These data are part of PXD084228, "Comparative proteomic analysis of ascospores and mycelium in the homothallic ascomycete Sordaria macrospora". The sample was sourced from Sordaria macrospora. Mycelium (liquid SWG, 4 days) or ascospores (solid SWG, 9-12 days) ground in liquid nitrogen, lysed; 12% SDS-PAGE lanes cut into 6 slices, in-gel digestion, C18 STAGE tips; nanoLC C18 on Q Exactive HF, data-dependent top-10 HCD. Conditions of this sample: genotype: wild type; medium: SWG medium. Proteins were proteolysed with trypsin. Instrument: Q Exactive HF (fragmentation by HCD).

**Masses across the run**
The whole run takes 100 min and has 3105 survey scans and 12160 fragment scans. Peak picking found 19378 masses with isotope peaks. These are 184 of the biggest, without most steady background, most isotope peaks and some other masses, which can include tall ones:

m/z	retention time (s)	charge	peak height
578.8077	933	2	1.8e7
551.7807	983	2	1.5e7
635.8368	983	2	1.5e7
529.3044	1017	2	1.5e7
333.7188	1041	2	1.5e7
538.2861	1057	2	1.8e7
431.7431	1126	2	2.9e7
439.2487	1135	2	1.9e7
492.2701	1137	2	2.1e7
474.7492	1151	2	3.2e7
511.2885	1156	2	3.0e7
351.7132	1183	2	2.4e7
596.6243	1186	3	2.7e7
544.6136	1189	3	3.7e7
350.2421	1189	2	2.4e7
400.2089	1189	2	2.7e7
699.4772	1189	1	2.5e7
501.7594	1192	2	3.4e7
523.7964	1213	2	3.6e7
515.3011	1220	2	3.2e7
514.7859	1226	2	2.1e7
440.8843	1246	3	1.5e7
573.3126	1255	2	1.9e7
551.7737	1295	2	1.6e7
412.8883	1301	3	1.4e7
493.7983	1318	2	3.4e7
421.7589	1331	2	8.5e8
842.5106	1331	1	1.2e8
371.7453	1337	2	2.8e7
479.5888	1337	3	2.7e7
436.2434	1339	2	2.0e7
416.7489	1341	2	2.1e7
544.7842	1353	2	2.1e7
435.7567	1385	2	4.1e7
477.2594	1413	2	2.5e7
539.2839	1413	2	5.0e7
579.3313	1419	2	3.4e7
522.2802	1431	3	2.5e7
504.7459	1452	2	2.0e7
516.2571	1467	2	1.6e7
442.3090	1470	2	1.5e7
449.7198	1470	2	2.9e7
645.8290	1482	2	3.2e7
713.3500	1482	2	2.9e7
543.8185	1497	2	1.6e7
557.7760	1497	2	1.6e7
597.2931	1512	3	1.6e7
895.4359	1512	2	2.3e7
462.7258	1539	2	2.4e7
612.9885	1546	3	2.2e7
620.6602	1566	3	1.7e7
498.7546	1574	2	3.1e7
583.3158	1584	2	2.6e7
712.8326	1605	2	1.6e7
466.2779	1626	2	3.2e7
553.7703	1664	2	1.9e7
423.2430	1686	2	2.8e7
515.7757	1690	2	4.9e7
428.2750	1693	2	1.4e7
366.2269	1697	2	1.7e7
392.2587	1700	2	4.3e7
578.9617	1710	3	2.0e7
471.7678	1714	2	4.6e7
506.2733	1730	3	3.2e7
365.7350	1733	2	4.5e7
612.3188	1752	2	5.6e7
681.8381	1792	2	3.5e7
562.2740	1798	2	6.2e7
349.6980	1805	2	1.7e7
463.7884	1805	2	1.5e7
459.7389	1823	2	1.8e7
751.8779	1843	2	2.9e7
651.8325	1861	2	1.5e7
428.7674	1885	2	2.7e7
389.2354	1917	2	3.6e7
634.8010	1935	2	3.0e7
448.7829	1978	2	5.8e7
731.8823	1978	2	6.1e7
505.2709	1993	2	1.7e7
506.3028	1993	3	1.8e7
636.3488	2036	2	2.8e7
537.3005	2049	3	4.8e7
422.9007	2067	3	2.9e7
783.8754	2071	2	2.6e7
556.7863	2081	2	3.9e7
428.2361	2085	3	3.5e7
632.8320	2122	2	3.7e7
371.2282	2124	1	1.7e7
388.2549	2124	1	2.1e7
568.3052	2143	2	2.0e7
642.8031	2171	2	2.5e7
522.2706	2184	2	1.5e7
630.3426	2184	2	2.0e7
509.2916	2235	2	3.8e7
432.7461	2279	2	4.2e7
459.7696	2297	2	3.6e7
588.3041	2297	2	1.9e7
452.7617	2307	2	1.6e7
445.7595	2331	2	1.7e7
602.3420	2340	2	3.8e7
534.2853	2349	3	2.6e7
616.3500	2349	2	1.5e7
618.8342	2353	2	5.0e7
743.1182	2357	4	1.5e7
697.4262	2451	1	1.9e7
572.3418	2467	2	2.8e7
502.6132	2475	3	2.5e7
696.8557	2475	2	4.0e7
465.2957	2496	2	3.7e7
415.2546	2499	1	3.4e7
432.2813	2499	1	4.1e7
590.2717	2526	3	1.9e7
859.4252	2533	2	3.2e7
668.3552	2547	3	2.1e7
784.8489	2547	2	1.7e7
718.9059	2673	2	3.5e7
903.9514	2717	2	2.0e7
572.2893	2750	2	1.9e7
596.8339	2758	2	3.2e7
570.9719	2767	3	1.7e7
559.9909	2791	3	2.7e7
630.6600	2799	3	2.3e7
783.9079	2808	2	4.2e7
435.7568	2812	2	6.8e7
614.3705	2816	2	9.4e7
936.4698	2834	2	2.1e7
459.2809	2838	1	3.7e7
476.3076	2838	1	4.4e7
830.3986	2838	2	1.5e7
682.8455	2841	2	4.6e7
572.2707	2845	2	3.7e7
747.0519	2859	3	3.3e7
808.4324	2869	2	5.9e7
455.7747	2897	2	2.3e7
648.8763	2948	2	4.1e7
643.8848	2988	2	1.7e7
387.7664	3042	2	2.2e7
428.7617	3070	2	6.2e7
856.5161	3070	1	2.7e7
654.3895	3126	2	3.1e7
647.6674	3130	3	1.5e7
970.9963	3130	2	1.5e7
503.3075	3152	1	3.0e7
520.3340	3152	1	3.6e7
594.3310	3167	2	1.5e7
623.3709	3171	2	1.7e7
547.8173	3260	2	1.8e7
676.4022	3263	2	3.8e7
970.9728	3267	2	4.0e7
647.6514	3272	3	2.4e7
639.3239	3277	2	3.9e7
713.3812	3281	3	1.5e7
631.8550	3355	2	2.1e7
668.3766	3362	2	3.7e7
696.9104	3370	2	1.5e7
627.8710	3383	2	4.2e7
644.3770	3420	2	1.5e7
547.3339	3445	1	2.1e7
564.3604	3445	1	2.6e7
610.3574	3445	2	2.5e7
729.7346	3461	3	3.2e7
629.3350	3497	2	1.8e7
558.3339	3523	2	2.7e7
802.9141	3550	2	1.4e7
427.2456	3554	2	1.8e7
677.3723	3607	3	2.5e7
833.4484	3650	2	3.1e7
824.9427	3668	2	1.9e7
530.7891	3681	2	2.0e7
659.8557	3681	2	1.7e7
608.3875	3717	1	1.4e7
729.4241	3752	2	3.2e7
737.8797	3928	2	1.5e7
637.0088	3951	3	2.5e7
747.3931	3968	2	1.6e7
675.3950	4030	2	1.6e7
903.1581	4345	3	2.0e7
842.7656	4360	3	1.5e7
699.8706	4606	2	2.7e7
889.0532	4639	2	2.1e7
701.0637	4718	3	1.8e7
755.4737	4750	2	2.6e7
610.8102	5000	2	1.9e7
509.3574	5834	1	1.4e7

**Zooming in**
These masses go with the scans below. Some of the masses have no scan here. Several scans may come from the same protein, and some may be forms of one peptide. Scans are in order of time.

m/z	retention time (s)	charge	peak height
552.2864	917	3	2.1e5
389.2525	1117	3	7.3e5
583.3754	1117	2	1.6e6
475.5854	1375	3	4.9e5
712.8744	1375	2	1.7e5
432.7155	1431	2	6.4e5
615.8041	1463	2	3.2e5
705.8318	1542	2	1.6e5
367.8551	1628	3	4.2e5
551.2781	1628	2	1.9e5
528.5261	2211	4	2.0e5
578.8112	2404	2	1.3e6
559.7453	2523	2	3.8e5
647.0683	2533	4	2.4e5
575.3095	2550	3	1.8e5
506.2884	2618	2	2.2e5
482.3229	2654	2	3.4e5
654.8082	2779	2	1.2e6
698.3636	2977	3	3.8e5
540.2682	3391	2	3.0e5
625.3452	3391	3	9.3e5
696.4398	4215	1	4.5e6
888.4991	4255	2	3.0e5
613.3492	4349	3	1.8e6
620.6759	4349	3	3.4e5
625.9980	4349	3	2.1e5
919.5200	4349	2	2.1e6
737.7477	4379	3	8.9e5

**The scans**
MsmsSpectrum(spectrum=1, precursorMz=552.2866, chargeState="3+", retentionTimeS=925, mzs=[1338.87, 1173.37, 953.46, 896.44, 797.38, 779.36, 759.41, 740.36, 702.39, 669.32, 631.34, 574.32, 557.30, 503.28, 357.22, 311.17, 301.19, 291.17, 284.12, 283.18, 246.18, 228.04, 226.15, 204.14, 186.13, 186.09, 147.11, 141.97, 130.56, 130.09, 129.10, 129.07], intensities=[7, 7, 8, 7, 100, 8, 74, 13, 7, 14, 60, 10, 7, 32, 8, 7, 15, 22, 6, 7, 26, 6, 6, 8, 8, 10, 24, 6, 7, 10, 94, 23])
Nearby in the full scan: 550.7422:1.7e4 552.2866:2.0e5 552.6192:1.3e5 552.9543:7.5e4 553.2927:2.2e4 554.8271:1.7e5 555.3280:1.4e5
Peak identities:
129.07	AG internal
129.10	y1-18
130.09	y1-17
147.11	y1
186.09	GAG internal
226.15	b2
246.18	y2
284.12	PEG internal
357.22	y3-18
503.28	y5
557.30	y6-17
574.32	y6
631.34	y7
669.32	b7
702.39	y8
740.36	b8
759.41	y9
779.36	b9-18
797.38	b9
896.44	b10
953.46	b11
Leading candidate: KPEGEAGAGVGAGAGAEVK
Assignment confidence: firm
Source protein: Sulfhydryl oxidase (SMACR_08649, A0A8S8ZJK4)

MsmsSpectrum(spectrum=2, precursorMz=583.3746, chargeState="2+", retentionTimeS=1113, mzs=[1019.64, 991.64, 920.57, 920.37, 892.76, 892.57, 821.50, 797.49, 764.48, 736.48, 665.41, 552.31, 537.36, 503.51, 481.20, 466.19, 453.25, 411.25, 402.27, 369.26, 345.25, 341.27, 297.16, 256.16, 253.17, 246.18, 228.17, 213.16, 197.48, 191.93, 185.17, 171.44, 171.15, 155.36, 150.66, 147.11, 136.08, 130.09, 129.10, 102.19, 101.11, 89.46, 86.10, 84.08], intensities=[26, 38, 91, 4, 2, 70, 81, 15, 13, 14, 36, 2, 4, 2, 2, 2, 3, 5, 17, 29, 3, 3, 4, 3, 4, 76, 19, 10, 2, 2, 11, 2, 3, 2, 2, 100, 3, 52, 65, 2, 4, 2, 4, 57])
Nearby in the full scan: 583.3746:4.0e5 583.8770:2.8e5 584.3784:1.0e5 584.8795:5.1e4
Peak identities:
84.08	immonium K-17
86.10	immonium L/I
101.11	immonium K
129.10	y1-18
130.09	y1-17
147.11	y1
185.17	a2
213.16	b2
228.17	y2-18
246.18	y2
256.16	VGV internal
297.16	PAQ internal
341.27	a3
345.25	y3
369.26	b3
402.27	y4
411.25	b8^2
453.25	PAQVG internal
537.36	b5
665.41	b6
736.48	a7
764.48	b7
797.49	y8
821.50	b8
892.57	a9
920.57	b9
991.64	a10
1019.64	b10
Leading candidate: VLRPAQVGVVK
Assignment confidence: firm
Source protein: GrpE protein homolog (SMACR_06214, A0A8S8ZRF6)

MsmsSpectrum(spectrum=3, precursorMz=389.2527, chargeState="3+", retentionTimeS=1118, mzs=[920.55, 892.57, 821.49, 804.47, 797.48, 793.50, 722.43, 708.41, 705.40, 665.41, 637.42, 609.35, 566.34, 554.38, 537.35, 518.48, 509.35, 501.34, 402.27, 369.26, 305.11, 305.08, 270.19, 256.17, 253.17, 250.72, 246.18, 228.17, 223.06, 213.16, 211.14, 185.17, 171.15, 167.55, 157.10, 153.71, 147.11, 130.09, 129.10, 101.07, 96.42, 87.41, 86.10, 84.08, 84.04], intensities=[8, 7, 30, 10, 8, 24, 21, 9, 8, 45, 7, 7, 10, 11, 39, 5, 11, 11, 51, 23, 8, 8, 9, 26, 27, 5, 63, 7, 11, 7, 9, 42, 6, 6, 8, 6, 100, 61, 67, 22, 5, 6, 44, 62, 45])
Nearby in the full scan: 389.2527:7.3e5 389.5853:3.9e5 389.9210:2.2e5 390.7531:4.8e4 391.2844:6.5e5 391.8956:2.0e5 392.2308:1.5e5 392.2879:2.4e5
Same neutral mass as scan 2, in a different charge state and at about the same time. Recurring here: scan 2's b5, b6, b8, b9, y1, y2, y4 and y8.
Peak identities:
84.04	immonium Q-17
84.08	immonium K-17
86.10	immonium L/I
101.07	immonium Q
129.10	y1-18
130.09	y1-17
147.11	y1
157.10	VG internal
185.17	a2
213.16	b2
228.17	y2-18
246.18	y2
256.17	VGV internal
270.19	LR internal
369.26	b3
402.27	y4
501.34	y5
509.35	a5
537.35	b5
665.41	b6
793.50	a8
797.48	y8
804.47	b8-17
821.49	b8
892.57	a9
920.55	b9
Leading candidate: VLRPAQVGVVK
Assignment confidence: firm
Source protein: GrpE protein homolog (SMACR_06214, A0A8S8ZRF6)

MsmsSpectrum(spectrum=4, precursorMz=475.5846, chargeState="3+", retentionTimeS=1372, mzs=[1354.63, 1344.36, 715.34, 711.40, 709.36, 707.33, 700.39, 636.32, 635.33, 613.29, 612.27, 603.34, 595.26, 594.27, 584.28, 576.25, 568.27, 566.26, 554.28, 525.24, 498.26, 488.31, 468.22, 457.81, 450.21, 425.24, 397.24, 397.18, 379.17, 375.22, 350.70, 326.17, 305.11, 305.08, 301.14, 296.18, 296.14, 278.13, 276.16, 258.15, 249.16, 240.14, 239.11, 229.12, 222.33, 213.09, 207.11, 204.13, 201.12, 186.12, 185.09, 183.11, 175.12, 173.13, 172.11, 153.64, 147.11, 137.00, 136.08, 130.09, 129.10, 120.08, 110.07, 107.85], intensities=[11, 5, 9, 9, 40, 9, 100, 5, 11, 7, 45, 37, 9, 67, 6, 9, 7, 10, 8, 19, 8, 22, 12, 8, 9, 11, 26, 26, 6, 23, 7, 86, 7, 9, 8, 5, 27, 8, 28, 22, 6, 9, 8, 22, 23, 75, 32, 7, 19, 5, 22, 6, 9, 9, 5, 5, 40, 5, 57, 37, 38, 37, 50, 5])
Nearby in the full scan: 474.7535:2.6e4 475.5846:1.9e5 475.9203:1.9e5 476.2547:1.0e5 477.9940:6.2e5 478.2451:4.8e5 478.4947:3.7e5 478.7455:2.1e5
Peak identities:
110.07	immonium H
129.10	y1-18
130.09	y1-17
147.11	y1
173.13	SL-28 internal
183.11	SL-18 internal
185.09	PD-28 internal
201.12	SL internal
213.09	PD internal
229.12	DL internal
239.11	HT internal
258.15	y2-18
276.16	y2
278.13	b3-18
296.14	b3
326.17	LPD internal
350.70	y6^2
375.22	y3
379.17	b4-18
397.18	b4
425.24	PDLV internal
450.21	b5-18
468.22	b5
488.31	y4
525.24	b6
554.28	PDLVE internal
594.27	b7-18
603.34	y5
612.27	b7
700.39	y6
Leading candidate: ASHTAGSLPDLVEK
Assignment confidence: firm
Source protein: Pathogen-related protein (SMACR_04517, A0A8S8ZL41)

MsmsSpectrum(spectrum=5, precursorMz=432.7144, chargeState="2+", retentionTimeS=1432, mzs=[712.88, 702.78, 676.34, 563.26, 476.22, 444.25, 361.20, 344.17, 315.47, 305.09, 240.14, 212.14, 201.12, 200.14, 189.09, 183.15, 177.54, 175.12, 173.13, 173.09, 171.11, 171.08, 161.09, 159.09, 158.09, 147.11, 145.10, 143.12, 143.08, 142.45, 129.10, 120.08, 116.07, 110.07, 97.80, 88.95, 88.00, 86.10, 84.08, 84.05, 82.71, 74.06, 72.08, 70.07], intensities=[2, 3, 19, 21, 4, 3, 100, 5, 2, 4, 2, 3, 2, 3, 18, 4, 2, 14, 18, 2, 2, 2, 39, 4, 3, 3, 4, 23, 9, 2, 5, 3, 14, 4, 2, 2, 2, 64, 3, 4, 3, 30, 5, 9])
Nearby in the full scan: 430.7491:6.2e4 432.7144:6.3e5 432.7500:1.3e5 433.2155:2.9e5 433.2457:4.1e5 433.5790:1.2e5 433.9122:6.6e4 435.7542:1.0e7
Peak identities:
74.06	a1
86.10	immonium L/I
158.09	y1-17
159.09	immonium W
161.09	a2
171.08	b2-18
173.13	SL-28 internal
175.12	y1
189.09	b2
201.12	SL internal
344.17	y2-17
361.20	y2
476.22	y3
563.26	y4
676.34	y5
Leading candidate: TSLSDWR
Assignment confidence: firm
Source protein: Pathogen-related protein (SMACR_04517, A0A8S8ZL41)

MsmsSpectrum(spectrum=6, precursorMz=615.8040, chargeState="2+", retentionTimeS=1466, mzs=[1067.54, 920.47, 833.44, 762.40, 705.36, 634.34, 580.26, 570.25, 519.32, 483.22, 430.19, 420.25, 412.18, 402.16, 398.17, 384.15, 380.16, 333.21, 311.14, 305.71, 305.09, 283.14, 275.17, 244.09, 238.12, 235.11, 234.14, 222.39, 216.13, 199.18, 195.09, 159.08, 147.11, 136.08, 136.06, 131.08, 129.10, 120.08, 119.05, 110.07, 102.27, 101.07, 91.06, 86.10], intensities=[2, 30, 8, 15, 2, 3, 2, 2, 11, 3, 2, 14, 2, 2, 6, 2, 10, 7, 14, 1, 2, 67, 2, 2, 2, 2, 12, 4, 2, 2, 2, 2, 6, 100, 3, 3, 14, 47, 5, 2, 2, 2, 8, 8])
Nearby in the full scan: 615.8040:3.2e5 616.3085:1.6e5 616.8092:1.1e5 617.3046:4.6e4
Peak identities:
120.08	immonium F
129.10	y1-18
131.08	SA-28 internal
136.08	immonium Y
147.11	y1
159.08	SA internal
216.13	y2-18
234.14	y2
235.11	FS internal
244.09	GAD internal
283.14	a2
311.14	b2
333.21	y3
380.16	b3-18
398.17	b3
420.25	y4
519.32	y5
634.34	y6
762.40	y8
833.44	y9
920.47	y10
1067.54	y11
Leading candidate: YFSAGADVSVSK
Assignment confidence: firm
Source protein: 3,2-trans-enoyl-CoA isomerase (SMACR_06710, A0A8S8ZPV2)

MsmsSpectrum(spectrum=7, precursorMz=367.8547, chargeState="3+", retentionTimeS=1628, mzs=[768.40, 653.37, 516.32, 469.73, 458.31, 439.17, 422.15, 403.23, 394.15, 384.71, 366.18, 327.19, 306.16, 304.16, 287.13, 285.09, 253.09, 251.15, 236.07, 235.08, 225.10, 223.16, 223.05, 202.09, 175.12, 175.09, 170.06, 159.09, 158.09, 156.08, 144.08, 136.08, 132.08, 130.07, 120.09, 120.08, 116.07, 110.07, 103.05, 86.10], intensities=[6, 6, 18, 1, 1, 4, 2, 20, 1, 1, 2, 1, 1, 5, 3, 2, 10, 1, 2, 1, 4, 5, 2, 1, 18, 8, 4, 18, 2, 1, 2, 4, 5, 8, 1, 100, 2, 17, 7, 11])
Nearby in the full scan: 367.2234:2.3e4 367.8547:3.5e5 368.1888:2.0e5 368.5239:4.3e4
Peak identities:
86.10	immonium L/I
110.07	immonium H
120.08	immonium F
158.09	y1-17
159.09	immonium W
175.12	y1
223.16	HI-28 internal
225.10	DH-28 internal
251.15	HI internal
253.09	DH internal
287.13	y2-17
304.16	y2
306.16	a2
327.19	y5^2
366.18	DHI internal
384.71	y6^2
403.23	y3
439.17	WDH internal
516.32	y4
653.37	y5
768.40	y6
Leading candidate: FWDHIVER
Assignment confidence: firm
Source protein: AB hydrolase-1 domain-containing protein (SMACR_04114, A0A8S8ZHP4)

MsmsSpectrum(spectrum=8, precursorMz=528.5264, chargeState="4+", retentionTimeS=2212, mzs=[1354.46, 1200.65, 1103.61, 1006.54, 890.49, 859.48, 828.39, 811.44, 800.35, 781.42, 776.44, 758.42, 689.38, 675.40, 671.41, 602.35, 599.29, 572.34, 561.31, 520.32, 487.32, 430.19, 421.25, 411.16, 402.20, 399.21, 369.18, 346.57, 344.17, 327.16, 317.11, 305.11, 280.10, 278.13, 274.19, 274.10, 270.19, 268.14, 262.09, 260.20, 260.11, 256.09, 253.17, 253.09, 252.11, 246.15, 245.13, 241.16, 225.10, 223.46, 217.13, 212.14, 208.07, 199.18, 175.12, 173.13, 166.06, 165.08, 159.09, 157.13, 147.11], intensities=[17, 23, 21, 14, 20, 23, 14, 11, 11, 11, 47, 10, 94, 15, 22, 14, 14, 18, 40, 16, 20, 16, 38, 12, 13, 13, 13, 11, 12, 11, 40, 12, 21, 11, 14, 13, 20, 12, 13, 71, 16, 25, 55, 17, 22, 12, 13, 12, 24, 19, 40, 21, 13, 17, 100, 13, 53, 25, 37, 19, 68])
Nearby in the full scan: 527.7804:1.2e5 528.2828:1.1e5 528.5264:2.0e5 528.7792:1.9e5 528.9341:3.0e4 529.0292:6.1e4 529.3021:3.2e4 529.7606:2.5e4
Peak identities:
147.11	y1
157.13	a2
260.20	y2
317.11	SDN internal
369.18	b11^3
411.16	ASHD internal
430.19	ISDN internal
487.32	y4
602.35	y5
689.38	y6
859.48	y8
1006.54	y9
1103.61	y10
1200.65	y11
Leading candidate: IASHDDGSKPPFGISDNILK
Assignment confidence: good
Source protein: Sulfhydryl oxidase (SMACR_08649, A0A8S8ZJK4)

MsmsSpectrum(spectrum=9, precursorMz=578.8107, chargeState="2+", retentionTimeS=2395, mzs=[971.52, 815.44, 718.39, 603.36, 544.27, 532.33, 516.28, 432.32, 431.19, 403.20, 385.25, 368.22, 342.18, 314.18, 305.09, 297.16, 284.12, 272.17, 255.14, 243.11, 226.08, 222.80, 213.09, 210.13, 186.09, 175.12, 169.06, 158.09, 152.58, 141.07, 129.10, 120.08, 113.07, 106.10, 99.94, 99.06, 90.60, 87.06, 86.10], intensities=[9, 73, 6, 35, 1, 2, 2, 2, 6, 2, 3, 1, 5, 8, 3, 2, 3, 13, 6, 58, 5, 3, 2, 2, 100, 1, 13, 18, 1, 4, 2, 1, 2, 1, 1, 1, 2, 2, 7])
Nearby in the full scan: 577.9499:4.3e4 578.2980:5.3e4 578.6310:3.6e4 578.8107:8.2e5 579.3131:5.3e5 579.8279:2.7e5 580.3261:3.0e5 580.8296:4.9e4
Peak identities:
86.10	immonium L/I
87.06	a1
120.08	immonium F
158.09	a2
169.06	b2-17
175.12	y1
186.09	b2
213.09	PD internal
226.08	b3-17
243.11	b3
255.14	y2-17
272.17	y2
284.12	PDA internal
314.18	a4
342.18	b4
385.25	y3
431.19	PDAF internal
532.33	y4
603.36	y5
718.39	y6
815.44	y7
Leading candidate: NAGVPDAFIPR
Assignment confidence: firm
Source protein: AB hydrolase-1 domain-containing protein (SMACR_04114, A0A8S8ZHP4)

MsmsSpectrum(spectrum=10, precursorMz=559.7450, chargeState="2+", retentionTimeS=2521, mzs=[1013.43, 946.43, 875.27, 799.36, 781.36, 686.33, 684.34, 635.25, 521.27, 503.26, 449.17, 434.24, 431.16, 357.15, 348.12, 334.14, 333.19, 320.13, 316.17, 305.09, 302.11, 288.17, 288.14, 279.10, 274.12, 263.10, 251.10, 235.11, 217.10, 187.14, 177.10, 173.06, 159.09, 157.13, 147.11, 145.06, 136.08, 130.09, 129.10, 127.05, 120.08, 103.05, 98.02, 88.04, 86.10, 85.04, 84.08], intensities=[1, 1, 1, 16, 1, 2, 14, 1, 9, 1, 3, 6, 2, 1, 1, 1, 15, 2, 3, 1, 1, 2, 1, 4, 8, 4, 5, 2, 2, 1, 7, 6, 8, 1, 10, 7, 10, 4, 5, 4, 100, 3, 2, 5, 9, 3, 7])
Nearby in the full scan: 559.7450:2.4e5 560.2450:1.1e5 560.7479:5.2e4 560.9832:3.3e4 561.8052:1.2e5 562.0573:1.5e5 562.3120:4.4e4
Peak identities:
84.08	immonium K-17
88.04	a1
120.08	immonium F
129.10	y1-18
130.09	y1-17
136.08	immonium Y
145.06	a2
147.11	y1
159.09	immonium W
173.06	b2
235.11	FD-28 internal
251.10	YS internal
263.10	FD internal
279.10	DY internal
288.14	TW internal
302.11	b3-18
316.17	y2-17
320.13	b3
333.19	y2
434.24	y3
503.26	y4-18
521.27	y4
684.34	y5
799.36	y6
946.43	y7
Leading candidate: DGFDYSTWK
Assignment confidence: firm
Source protein: Large ribosomal subunit protein uL23m (SMACR_00893, A0A8S8ZQH1)

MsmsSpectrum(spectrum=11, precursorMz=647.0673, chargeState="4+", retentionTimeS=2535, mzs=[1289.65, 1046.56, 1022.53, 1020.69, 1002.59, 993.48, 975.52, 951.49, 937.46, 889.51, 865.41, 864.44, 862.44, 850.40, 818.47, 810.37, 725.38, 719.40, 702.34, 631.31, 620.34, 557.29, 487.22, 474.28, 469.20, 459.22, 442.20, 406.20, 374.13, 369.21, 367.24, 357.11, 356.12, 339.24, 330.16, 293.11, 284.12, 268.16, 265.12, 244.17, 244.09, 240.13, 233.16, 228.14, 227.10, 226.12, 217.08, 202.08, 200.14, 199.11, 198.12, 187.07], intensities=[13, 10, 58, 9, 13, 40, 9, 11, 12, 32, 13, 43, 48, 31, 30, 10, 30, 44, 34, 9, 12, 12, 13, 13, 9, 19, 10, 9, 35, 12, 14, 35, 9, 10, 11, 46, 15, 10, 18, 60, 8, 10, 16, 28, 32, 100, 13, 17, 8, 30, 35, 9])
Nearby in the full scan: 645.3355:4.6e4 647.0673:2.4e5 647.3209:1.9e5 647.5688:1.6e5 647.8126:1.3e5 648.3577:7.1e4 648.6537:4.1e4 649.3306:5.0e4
Peak identities:
202.08	b2
268.16	GIP internal
284.12	PEG internal
356.12	b4-18
357.11	b4-17
374.13	b4
459.22	a5
469.20	b5-18
474.28	y3
487.22	b5
725.38	y5
862.44	y6
937.46	y16^2
975.52	y7
1046.56	y8
1289.65	y10
Leading candidate: SNDGIPQPEGLSTQDAIHNHWLR
Assignment confidence: good
Source protein: 3,2-trans-enoyl-CoA isomerase (SMACR_06710, A0A8S8ZPV2)

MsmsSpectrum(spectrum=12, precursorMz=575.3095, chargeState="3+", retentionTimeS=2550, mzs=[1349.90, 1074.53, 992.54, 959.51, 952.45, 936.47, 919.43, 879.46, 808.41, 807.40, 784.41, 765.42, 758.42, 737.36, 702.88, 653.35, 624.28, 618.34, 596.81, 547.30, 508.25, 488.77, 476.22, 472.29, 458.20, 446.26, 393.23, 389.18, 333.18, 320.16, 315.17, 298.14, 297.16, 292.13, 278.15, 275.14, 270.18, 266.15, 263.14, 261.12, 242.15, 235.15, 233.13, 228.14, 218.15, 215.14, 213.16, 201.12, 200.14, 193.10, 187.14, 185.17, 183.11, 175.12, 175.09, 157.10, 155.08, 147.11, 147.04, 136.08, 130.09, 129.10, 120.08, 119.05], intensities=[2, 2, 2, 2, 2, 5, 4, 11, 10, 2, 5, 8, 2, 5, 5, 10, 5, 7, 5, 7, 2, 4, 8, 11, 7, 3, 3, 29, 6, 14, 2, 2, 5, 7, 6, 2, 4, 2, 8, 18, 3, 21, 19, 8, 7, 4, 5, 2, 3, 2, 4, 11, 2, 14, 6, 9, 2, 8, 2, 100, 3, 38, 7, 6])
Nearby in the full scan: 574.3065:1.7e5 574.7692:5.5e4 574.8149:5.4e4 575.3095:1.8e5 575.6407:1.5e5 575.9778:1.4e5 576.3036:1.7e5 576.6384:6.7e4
Peak identities:
120.08	immonium F
129.10	a2
136.08	immonium Y
157.10	b2
175.12	y1
183.11	LS-18 internal
185.17	VL-28 internal
187.14	LT-28 internal
201.12	LS internal
213.16	VL internal
215.14	LT internal
228.14	y4-17^2
235.15	VY-28 internal
263.14	VY internal
320.16	b3
472.29	y4
488.77	y8^2
596.81	y10^2
653.35	y11^2
702.88	y12^2
758.42	y6-17
784.41	y13^2
959.51	y8-17
1074.53	y9-17
Leading candidate: GVYVLTDNSFRPLSR
Assignment confidence: firm
Source protein: Trafficking protein particle complex subunit 6B (SMACR_07105, A0A8S8ZRC0)

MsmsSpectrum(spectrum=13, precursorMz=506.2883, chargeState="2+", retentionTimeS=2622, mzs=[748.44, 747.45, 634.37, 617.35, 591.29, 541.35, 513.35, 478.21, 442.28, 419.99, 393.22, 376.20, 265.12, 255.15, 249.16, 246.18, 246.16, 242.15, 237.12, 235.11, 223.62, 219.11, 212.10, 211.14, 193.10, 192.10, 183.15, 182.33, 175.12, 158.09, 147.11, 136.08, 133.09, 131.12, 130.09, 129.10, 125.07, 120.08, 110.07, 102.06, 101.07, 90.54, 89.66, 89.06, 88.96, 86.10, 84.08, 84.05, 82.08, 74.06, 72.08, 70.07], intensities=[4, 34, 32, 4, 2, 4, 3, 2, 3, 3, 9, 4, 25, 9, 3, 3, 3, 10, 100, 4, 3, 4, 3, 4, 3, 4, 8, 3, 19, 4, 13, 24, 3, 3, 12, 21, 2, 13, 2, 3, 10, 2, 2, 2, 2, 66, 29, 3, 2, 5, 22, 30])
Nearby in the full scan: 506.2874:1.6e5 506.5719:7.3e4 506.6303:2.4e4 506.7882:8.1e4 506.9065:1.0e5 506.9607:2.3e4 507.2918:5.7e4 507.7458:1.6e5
Peak identities:
74.06	a1
84.05	immonium Q-17
86.10	immonium L/I
101.07	immonium Q
120.08	immonium F
136.08	immonium Y
158.09	y1-17
175.12	y1
219.11	FA internal
237.12	a2
242.15	IQ internal
246.16	y2
265.12	b2
376.20	y3-17
393.22	y3
617.35	y5-17
634.37	y5
747.45	y6
Leading candidate: TYIQLFAR
Assignment confidence: firm
Source protein: Sulfhydryl oxidase (SMACR_08649, A0A8S8ZJK4)

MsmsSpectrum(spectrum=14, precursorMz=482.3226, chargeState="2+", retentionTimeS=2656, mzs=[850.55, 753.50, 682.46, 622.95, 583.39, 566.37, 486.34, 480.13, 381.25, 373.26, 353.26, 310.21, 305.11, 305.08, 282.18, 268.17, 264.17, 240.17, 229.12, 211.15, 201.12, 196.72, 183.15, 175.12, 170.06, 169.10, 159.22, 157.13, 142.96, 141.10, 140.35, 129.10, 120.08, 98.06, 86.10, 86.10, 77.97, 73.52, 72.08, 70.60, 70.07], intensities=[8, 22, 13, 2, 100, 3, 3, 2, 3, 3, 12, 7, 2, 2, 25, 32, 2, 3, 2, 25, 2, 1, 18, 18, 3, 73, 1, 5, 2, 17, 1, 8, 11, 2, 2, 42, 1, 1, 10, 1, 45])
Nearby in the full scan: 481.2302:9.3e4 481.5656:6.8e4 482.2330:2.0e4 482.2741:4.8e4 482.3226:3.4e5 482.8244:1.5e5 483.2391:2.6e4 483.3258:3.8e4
Peak identities:
70.07	immonium P
72.08	immonium V
86.10	immonium L/I
141.10	PA-28 internal
169.10	PA internal
175.12	y1
183.15	a2
211.15	b2
264.17	b3-18
268.17	PAV internal
282.18	b3
310.21	VPI internal
353.26	a4
373.26	y3
381.25	b4
486.34	y4
566.37	y5-17
583.39	y5
682.46	y6
753.50	y7
850.55	y8
Leading candidate: LPAVPIVVR
Assignment confidence: firm
Source protein: Large ribosomal subunit protein uL15 (SMACR_02651, A0A8S9A377)

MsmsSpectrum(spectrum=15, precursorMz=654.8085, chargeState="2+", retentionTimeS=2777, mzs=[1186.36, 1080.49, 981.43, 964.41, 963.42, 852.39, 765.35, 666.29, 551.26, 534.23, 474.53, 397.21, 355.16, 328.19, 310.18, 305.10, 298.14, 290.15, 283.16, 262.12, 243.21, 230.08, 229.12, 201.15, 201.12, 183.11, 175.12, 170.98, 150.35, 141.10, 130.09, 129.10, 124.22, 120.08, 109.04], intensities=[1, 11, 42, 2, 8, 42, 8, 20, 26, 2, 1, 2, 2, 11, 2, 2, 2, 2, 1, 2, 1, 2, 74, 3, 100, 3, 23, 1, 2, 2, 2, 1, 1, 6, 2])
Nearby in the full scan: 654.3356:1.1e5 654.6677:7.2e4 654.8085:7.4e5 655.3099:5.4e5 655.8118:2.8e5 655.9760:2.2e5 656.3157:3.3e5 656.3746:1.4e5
Peak identities:
120.08	immonium F
175.12	y1
201.12	a2
229.12	b2
230.08	DN internal
262.12	NF internal
290.15	y2
310.18	b3-18
328.19	b3
534.23	y4-17
551.26	y4
666.29	y5
765.35	y6
852.39	y7
963.42	y8-18
964.41	y8-17
981.43	y8
1080.49	y9
Leading candidate: DLVESVDNFDR
Assignment confidence: firm
Source protein: GrpE protein homolog (SMACR_06214, A0A8S8ZRF6)

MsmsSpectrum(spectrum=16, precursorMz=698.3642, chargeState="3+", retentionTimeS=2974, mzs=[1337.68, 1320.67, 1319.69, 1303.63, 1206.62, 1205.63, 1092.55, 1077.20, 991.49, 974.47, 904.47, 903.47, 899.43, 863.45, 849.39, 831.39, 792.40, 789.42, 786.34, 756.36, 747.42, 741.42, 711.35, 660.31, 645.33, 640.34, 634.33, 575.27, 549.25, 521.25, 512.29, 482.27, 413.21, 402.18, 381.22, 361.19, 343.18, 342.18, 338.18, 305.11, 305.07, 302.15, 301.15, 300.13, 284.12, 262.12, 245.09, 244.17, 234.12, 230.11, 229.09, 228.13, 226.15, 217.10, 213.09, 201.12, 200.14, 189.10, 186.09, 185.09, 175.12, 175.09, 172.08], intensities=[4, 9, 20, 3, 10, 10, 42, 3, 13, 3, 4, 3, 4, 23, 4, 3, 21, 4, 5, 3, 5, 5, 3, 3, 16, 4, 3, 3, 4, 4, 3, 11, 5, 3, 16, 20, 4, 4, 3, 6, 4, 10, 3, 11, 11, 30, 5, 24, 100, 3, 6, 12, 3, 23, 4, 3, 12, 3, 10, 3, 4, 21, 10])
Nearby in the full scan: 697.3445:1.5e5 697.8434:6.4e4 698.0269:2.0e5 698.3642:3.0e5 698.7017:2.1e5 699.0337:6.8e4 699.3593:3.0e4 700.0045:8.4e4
Peak identities:
186.09	AN internal
200.14	NL-28 internal
226.15	y2-18
228.13	NL internal
229.09	NN internal
230.11	TQ internal
234.12	a2
244.17	y2
245.09	b2-17
262.12	b2
300.13	ANN internal
301.15	TQA internal
342.18	NNL internal
343.18	b3-18
361.19	b3
381.22	y3
402.18	YTH internal
413.21	ANNL internal
482.27	y4
549.25	FYTH internal
645.33	y5
660.31	b6
756.36	b7-17
792.40	y6
863.45	y7
974.47	y8-17
991.49	y8
1092.55	y9
1205.63	y10
1206.62	y10+i
1319.69	y11
Leading candidate: NFVANNLNITQAFYTHPK isolated at M+1
Assignment confidence: good
Source protein: 3,2-trans-enoyl-CoA isomerase (SMACR_06710, A0A8S8ZPV2)

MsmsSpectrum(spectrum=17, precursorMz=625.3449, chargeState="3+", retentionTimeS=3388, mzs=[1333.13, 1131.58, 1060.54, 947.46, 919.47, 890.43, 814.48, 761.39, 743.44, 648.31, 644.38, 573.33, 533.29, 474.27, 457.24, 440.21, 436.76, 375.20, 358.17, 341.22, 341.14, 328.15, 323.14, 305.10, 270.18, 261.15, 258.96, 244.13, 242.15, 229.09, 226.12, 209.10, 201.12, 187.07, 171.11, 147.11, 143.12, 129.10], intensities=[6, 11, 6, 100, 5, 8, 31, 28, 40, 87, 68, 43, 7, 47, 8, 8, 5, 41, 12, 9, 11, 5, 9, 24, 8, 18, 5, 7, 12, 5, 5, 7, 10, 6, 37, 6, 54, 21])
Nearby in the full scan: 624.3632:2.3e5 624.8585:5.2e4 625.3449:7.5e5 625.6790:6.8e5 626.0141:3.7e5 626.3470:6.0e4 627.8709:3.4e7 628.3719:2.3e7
Peak identities:
129.10	y1-18
143.12	GI-28 internal
147.11	y1
171.11	GI internal
187.07	EG internal
209.10	b2
229.09	NN internal
242.15	GIA internal
244.13	y2-17
261.15	y2
270.18	VAV internal
341.22	GIAV internal
358.17	y3-17
375.20	y3
457.24	y4-17
474.27	y4
533.29	b6
573.33	y5
644.38	y6
648.31	b7
743.44	y7
761.39	b8
814.48	y8
890.43	b9
919.47	a10
947.46	b10
1060.54	b11
1131.58	b12
Leading candidate: AHGGPIDIEGIAVAVVNNK
Assignment confidence: firm
Source protein: Pathogen-related protein (SMACR_04517, A0A8S8ZL41)

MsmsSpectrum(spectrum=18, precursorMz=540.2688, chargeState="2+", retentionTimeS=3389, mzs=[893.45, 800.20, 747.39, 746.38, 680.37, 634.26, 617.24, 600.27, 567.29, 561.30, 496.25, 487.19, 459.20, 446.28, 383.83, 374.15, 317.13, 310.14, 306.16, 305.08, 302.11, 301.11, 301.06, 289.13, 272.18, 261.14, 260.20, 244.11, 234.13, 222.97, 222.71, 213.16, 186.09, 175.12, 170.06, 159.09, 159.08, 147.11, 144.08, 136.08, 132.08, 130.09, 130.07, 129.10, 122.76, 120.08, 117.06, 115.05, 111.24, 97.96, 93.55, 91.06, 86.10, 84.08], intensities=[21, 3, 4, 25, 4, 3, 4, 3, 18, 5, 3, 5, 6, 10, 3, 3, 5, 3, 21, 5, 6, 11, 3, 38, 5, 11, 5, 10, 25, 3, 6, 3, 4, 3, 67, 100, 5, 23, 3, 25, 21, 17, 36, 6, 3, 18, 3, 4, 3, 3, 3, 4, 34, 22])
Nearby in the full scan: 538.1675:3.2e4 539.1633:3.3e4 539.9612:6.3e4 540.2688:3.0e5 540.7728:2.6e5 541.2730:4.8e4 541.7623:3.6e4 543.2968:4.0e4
Peak identities:
84.08	immonium K-17
86.10	immonium L/I
120.08	immonium F
129.10	y1-18
130.09	y1-17
147.11	y1
159.09	immonium W
186.09	GQ internal
260.20	y2
301.11	GQD internal
302.11	DW internal
306.16	a2
446.28	y3
487.19	GQDW internal
561.30	y4
617.24	b5-17
634.26	b5
746.38	y6
893.45	y7
Leading candidate: WFGQDWIK
Assignment confidence: firm
Source protein: AB hydrolase-1 domain-containing protein (SMACR_04114, A0A8S8ZHP4)

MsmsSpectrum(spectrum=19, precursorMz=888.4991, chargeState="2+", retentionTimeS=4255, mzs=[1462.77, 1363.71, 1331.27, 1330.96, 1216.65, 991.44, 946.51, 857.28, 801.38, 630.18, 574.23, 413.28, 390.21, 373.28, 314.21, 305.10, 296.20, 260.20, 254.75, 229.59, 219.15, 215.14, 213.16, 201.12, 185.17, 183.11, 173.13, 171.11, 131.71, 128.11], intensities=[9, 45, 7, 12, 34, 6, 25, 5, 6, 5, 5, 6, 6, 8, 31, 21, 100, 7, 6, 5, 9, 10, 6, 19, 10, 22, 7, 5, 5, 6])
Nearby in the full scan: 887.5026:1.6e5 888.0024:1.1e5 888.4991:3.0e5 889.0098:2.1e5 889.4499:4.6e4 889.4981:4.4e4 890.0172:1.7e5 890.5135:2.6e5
Peak identities:
173.13	a2
183.11	b2-18
185.17	LV-28 internal
201.12	b2
213.16	LV internal
215.14	TL internal
260.20	y2
296.20	b3-18
314.21	b3
373.28	y3
413.28	b4
946.51	y8
1216.65	y11
1363.71	y12
1462.77	y13
Leading candidate: VTLVFGNVSEEDILLK
Assignment confidence: good
Source protein: NADH-cytochrome b5 reductase (SMACR_02843, A0A8S8ZPZ1)

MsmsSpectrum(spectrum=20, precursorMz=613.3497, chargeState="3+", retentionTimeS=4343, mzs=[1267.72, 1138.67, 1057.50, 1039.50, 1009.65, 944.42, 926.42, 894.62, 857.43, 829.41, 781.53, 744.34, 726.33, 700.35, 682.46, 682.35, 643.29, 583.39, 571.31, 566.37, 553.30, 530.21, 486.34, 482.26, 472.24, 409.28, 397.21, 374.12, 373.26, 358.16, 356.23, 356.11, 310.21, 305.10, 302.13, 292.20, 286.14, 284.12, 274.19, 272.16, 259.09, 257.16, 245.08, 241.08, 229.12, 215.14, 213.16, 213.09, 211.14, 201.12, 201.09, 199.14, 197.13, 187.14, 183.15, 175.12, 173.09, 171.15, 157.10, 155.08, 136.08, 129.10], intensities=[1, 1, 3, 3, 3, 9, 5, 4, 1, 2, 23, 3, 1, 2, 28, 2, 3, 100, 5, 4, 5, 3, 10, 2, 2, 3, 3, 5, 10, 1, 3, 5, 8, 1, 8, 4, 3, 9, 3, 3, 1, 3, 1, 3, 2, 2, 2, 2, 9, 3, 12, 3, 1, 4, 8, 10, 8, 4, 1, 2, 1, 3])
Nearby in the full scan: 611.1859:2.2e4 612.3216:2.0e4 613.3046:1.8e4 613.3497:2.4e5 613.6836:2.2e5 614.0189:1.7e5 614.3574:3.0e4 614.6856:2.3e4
Peak identities:
129.10	GV-28 internal
157.10	GV internal
171.15	VV-28 internal
173.09	a2
175.12	y1
183.15	PL-28 internal
187.14	TL-28 internal
197.13	VP internal
199.14	VV internal
201.09	b2
201.12	VE-28 internal
211.14	PL internal
213.16	IV internal
215.14	TL internal
229.12	VE internal
241.08	EE-18 internal
245.08	ED internal
257.16	y2-17
259.09	EE internal
272.16	TLG internal
274.19	y2
284.12	b3-18
286.14	GVE internal
292.20	y5^2
302.13	b3
310.21	VPL internal
356.11	EED-18 internal
356.23	y3-17
358.16	VEE internal
373.26	y3
374.12	EED internal
397.21	b4-18
409.28	IVVP internal
472.24	b5
486.34	y4
553.30	b6-18
566.37	y5-17
571.31	b6
583.39	y5
682.35	b7-18
682.46	y6
700.35	b7
781.53	y7
894.62	y8
926.42	b9-18
944.42	b9
1009.65	y9
1039.50	b10-18
1057.50	b10
1267.72	y11
Leading candidate: AETLGVEEDIVVPLVVR
Assignment confidence: firm
Source protein: N-acetyltransferase domain-containing protein (SMACR_08145, A0A8S8ZEU4)

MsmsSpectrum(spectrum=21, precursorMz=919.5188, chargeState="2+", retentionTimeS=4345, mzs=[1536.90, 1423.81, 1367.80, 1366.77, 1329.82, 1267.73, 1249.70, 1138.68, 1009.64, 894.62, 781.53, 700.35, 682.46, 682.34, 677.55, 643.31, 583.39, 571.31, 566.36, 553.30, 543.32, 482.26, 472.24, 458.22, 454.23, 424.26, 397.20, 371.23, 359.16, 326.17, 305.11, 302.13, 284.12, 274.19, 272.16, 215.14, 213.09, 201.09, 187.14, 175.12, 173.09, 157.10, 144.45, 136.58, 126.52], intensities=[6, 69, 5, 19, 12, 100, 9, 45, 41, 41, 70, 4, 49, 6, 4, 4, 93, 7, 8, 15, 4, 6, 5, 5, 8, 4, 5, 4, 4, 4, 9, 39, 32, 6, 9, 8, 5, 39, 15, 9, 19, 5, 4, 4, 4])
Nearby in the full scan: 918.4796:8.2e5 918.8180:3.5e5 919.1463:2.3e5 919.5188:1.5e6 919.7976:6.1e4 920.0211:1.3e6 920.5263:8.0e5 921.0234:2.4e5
The same neutral mass as scan 20, at another charge and at about the same time. Shared peaks include scan 20's y1, y2, y5, y6, y7, y8, y9 and y11.
Peak identities:
157.10	GV internal
173.09	a2
175.12	y1
187.14	TL-28 internal
201.09	b2
215.14	TL internal
272.16	TLG internal
274.19	y2
284.12	b3-18
302.13	b3
371.23	TLGV internal
397.20	b4-18
454.23	b5-18
472.24	b5
543.32	a6
553.30	b6-18
566.36	y5-17
571.31	b6
583.39	y5
682.34	b7-18
682.46	y6
700.35	b7
781.53	y7
894.62	y8
1009.64	y9
1138.68	y10
1249.70	y11-18
1267.73	y11
1423.81	y13
1536.90	y14
Leading candidate: AETLGVEEDIVVPLVVR
Assignment confidence: firm
Source protein: N-acetyltransferase domain-containing protein (SMACR_08145, A0A8S8ZEU4)

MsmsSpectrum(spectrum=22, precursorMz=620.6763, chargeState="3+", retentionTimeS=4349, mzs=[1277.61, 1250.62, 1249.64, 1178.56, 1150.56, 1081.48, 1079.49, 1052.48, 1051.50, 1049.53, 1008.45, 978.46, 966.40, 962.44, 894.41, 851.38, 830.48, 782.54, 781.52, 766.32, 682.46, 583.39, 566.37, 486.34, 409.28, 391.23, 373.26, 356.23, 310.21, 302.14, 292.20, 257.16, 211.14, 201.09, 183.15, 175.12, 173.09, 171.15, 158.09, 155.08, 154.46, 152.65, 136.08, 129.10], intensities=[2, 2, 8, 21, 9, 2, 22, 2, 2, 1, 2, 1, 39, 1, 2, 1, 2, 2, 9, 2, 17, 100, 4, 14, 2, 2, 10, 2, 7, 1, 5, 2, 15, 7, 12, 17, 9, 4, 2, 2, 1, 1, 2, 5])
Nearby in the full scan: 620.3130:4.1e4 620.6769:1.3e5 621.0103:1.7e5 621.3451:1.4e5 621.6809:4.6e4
Compared with scan 20, this peptide measures about 21.98 Da heavier. Shared peaks include scan 20's b3, y1, y3, y4, y5, y5^2, y6 and y7. Moved by the same mass: that scan's b9 to 966.40, b10 to 1079.49.
Peak identities:
158.09	y1-17
173.09	a2
175.12	y1
183.15	PL-28 internal
201.09	b2
211.14	PL internal
257.16	y2-17
292.20	y5^2
302.14	b3
310.21	VPL internal
356.23	y3-17
373.26	y3
409.28	IVVP internal
486.34	y4
566.37	y5-17
583.39	y5
682.46	y6
781.52	y7
830.48	y15^2
851.38	b8
966.40	b9
1051.50	a10
1079.49	b10
1150.56	a11
1178.56	b11
Leading candidate: AETLGVEEDIVVPLVVR and a sodium ion in place of a proton (+21.982 Da), position not fixed by the fragments
Assignment confidence: good
Source protein: N-acetyltransferase domain-containing protein (SMACR_08145, A0A8S8ZEU4)

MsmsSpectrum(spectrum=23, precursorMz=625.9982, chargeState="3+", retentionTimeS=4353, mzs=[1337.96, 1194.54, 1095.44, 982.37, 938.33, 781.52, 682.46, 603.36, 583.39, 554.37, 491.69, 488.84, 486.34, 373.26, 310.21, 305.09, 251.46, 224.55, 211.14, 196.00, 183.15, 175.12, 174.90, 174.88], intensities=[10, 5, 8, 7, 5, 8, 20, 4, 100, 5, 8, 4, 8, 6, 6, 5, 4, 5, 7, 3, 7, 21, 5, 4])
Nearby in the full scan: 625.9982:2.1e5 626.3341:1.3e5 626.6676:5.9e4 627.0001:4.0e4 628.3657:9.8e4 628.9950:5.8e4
Peak identities:
175.12	y1
183.15	PL-28 internal
211.14	PL internal
310.21	VPL internal
373.26	y3
486.34	y4
583.39	y5
682.46	y6
781.52	y7
982.37	b9
1095.44	b10
1194.54	b11
Leading candidate: AETLGVEEDIVVPLVVR + a calcium ion in place of two protons (+37.947 Da) (site open)
Assignment confidence: tentative
Source protein: N-acetyltransferase domain-containing protein (SMACR_08145, A0A8S8ZEU4), if the peptide is right

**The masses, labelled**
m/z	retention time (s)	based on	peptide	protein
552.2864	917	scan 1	KPEGEAGAGVGAGAGAEVK	Sulfhydryl oxidase (A0A8S8ZJK4)
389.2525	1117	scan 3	VLRPAQVGVVK	GrpE protein homolog (A0A8S8ZRF6)
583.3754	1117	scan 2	VLRPAQVGVVK	GrpE protein homolog (A0A8S8ZRF6)
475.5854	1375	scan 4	ASHTAGSLPDLVEK	Pathogen-related protein (A0A8S8ZL41)
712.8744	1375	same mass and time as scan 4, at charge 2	ASHTAGSLPDLVEK	Pathogen-related protein (A0A8S8ZL41)
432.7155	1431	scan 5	TSLSDWR	Pathogen-related protein (A0A8S8ZL41)
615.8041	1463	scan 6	YFSAGADVSVSK	3,2-trans-enoyl-CoA isomerase (A0A8S8ZPV2)
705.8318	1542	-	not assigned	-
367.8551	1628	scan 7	FWDHIVER	AB hydrolase-1 domain-containing protein (A0A8S8ZHP4)
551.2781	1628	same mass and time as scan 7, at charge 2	FWDHIVER	AB hydrolase-1 domain-containing protein (A0A8S8ZHP4)
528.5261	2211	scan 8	IASHDDGSKPPFGISDNILK	Sulfhydryl oxidase (A0A8S8ZJK4)
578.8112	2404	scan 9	NAGVPDAFIPR	AB hydrolase-1 domain-containing protein (A0A8S8ZHP4)
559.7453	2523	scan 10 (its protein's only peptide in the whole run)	DGFDYSTWK	Large ribosomal subunit protein uL23m (A0A8S8ZQH1) (rests on one peptide)
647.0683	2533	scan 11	SNDGIPQPEGLSTQDAIHNHWLR	3,2-trans-enoyl-CoA isomerase (A0A8S8ZPV2)
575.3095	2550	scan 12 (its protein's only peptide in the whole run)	GVYVLTDNSFRPLSR	Trafficking protein particle complex subunit 6B (A0A8S8ZRC0) (rests on one peptide)
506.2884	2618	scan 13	TYIQLFAR	Sulfhydryl oxidase (A0A8S8ZJK4)
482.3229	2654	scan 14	LPAVPIVVR	Large ribosomal subunit protein uL15 (A0A8S9A377)
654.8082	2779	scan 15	DLVESVDNFDR	GrpE protein homolog (A0A8S8ZRF6)
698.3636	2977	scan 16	NFVANNLNITQAFYTHPK isolated at M+1	3,2-trans-enoyl-CoA isomerase (A0A8S8ZPV2)
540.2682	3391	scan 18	WFGQDWIK	AB hydrolase-1 domain-containing protein (A0A8S8ZHP4)
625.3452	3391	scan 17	AHGGPIDIEGIAVAVVNNK	Pathogen-related protein (A0A8S8ZL41)
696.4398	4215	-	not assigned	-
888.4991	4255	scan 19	VTLVFGNVSEEDILLK	NADH-cytochrome b5 reductase (A0A8S8ZPZ1)
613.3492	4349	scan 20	AETLGVEEDIVVPLVVR	N-acetyltransferase domain-containing protein (A0A8S8ZEU4)
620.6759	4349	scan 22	AETLGVEEDIVVPLVVR and a sodium ion in place of a proton (+21.982 Da), position not fixed by the fragments	N-acetyltransferase domain-containing protein (A0A8S8ZEU4)
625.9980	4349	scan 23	AETLGVEEDIVVPLVVR + a calcium ion in place of two protons (+37.947 Da) (site open) (only a guess)	N-acetyltransferase domain-containing protein (A0A8S8ZEU4), if the peptide is right
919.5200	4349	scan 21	AETLGVEEDIVVPLVVR	N-acetyltransferase domain-containing protein (A0A8S8ZEU4)
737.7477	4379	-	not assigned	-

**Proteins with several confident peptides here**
- Scans 1, 8 and 13: 3 peptides of Sulfhydryl oxidase (SMACR_08649, A0A8S8ZJK4). These scans cover residues 47-66, 112-119 and 188-206 of its 226 residues.
- Scans 2, 3 and 15: 2 peptides of GrpE protein homolog (SMACR_06214, A0A8S8ZRF6). These scans cover residues 127-137 and 227-237 of its 239 residues.
- Scans 4, 5 and 17: 3 peptides of Pathogen-related protein (SMACR_04517, A0A8S8ZL41). These scans cover residues 64-77, 90-96 and 197-215 of its 240 residues.
- Scans 6, 11 and 16: 3 peptides of 3,2-trans-enoyl-CoA isomerase (SMACR_06710, A0A8S8ZPV2). These scans cover residues 104-156 of its 324 residues.
- Scans 7, 9 and 18: 3 peptides of AB hydrolase-1 domain-containing protein (SMACR_04114, A0A8S8ZHP4). These scans cover residues 39-46, 149-159 and 180-187 of its 295 residues.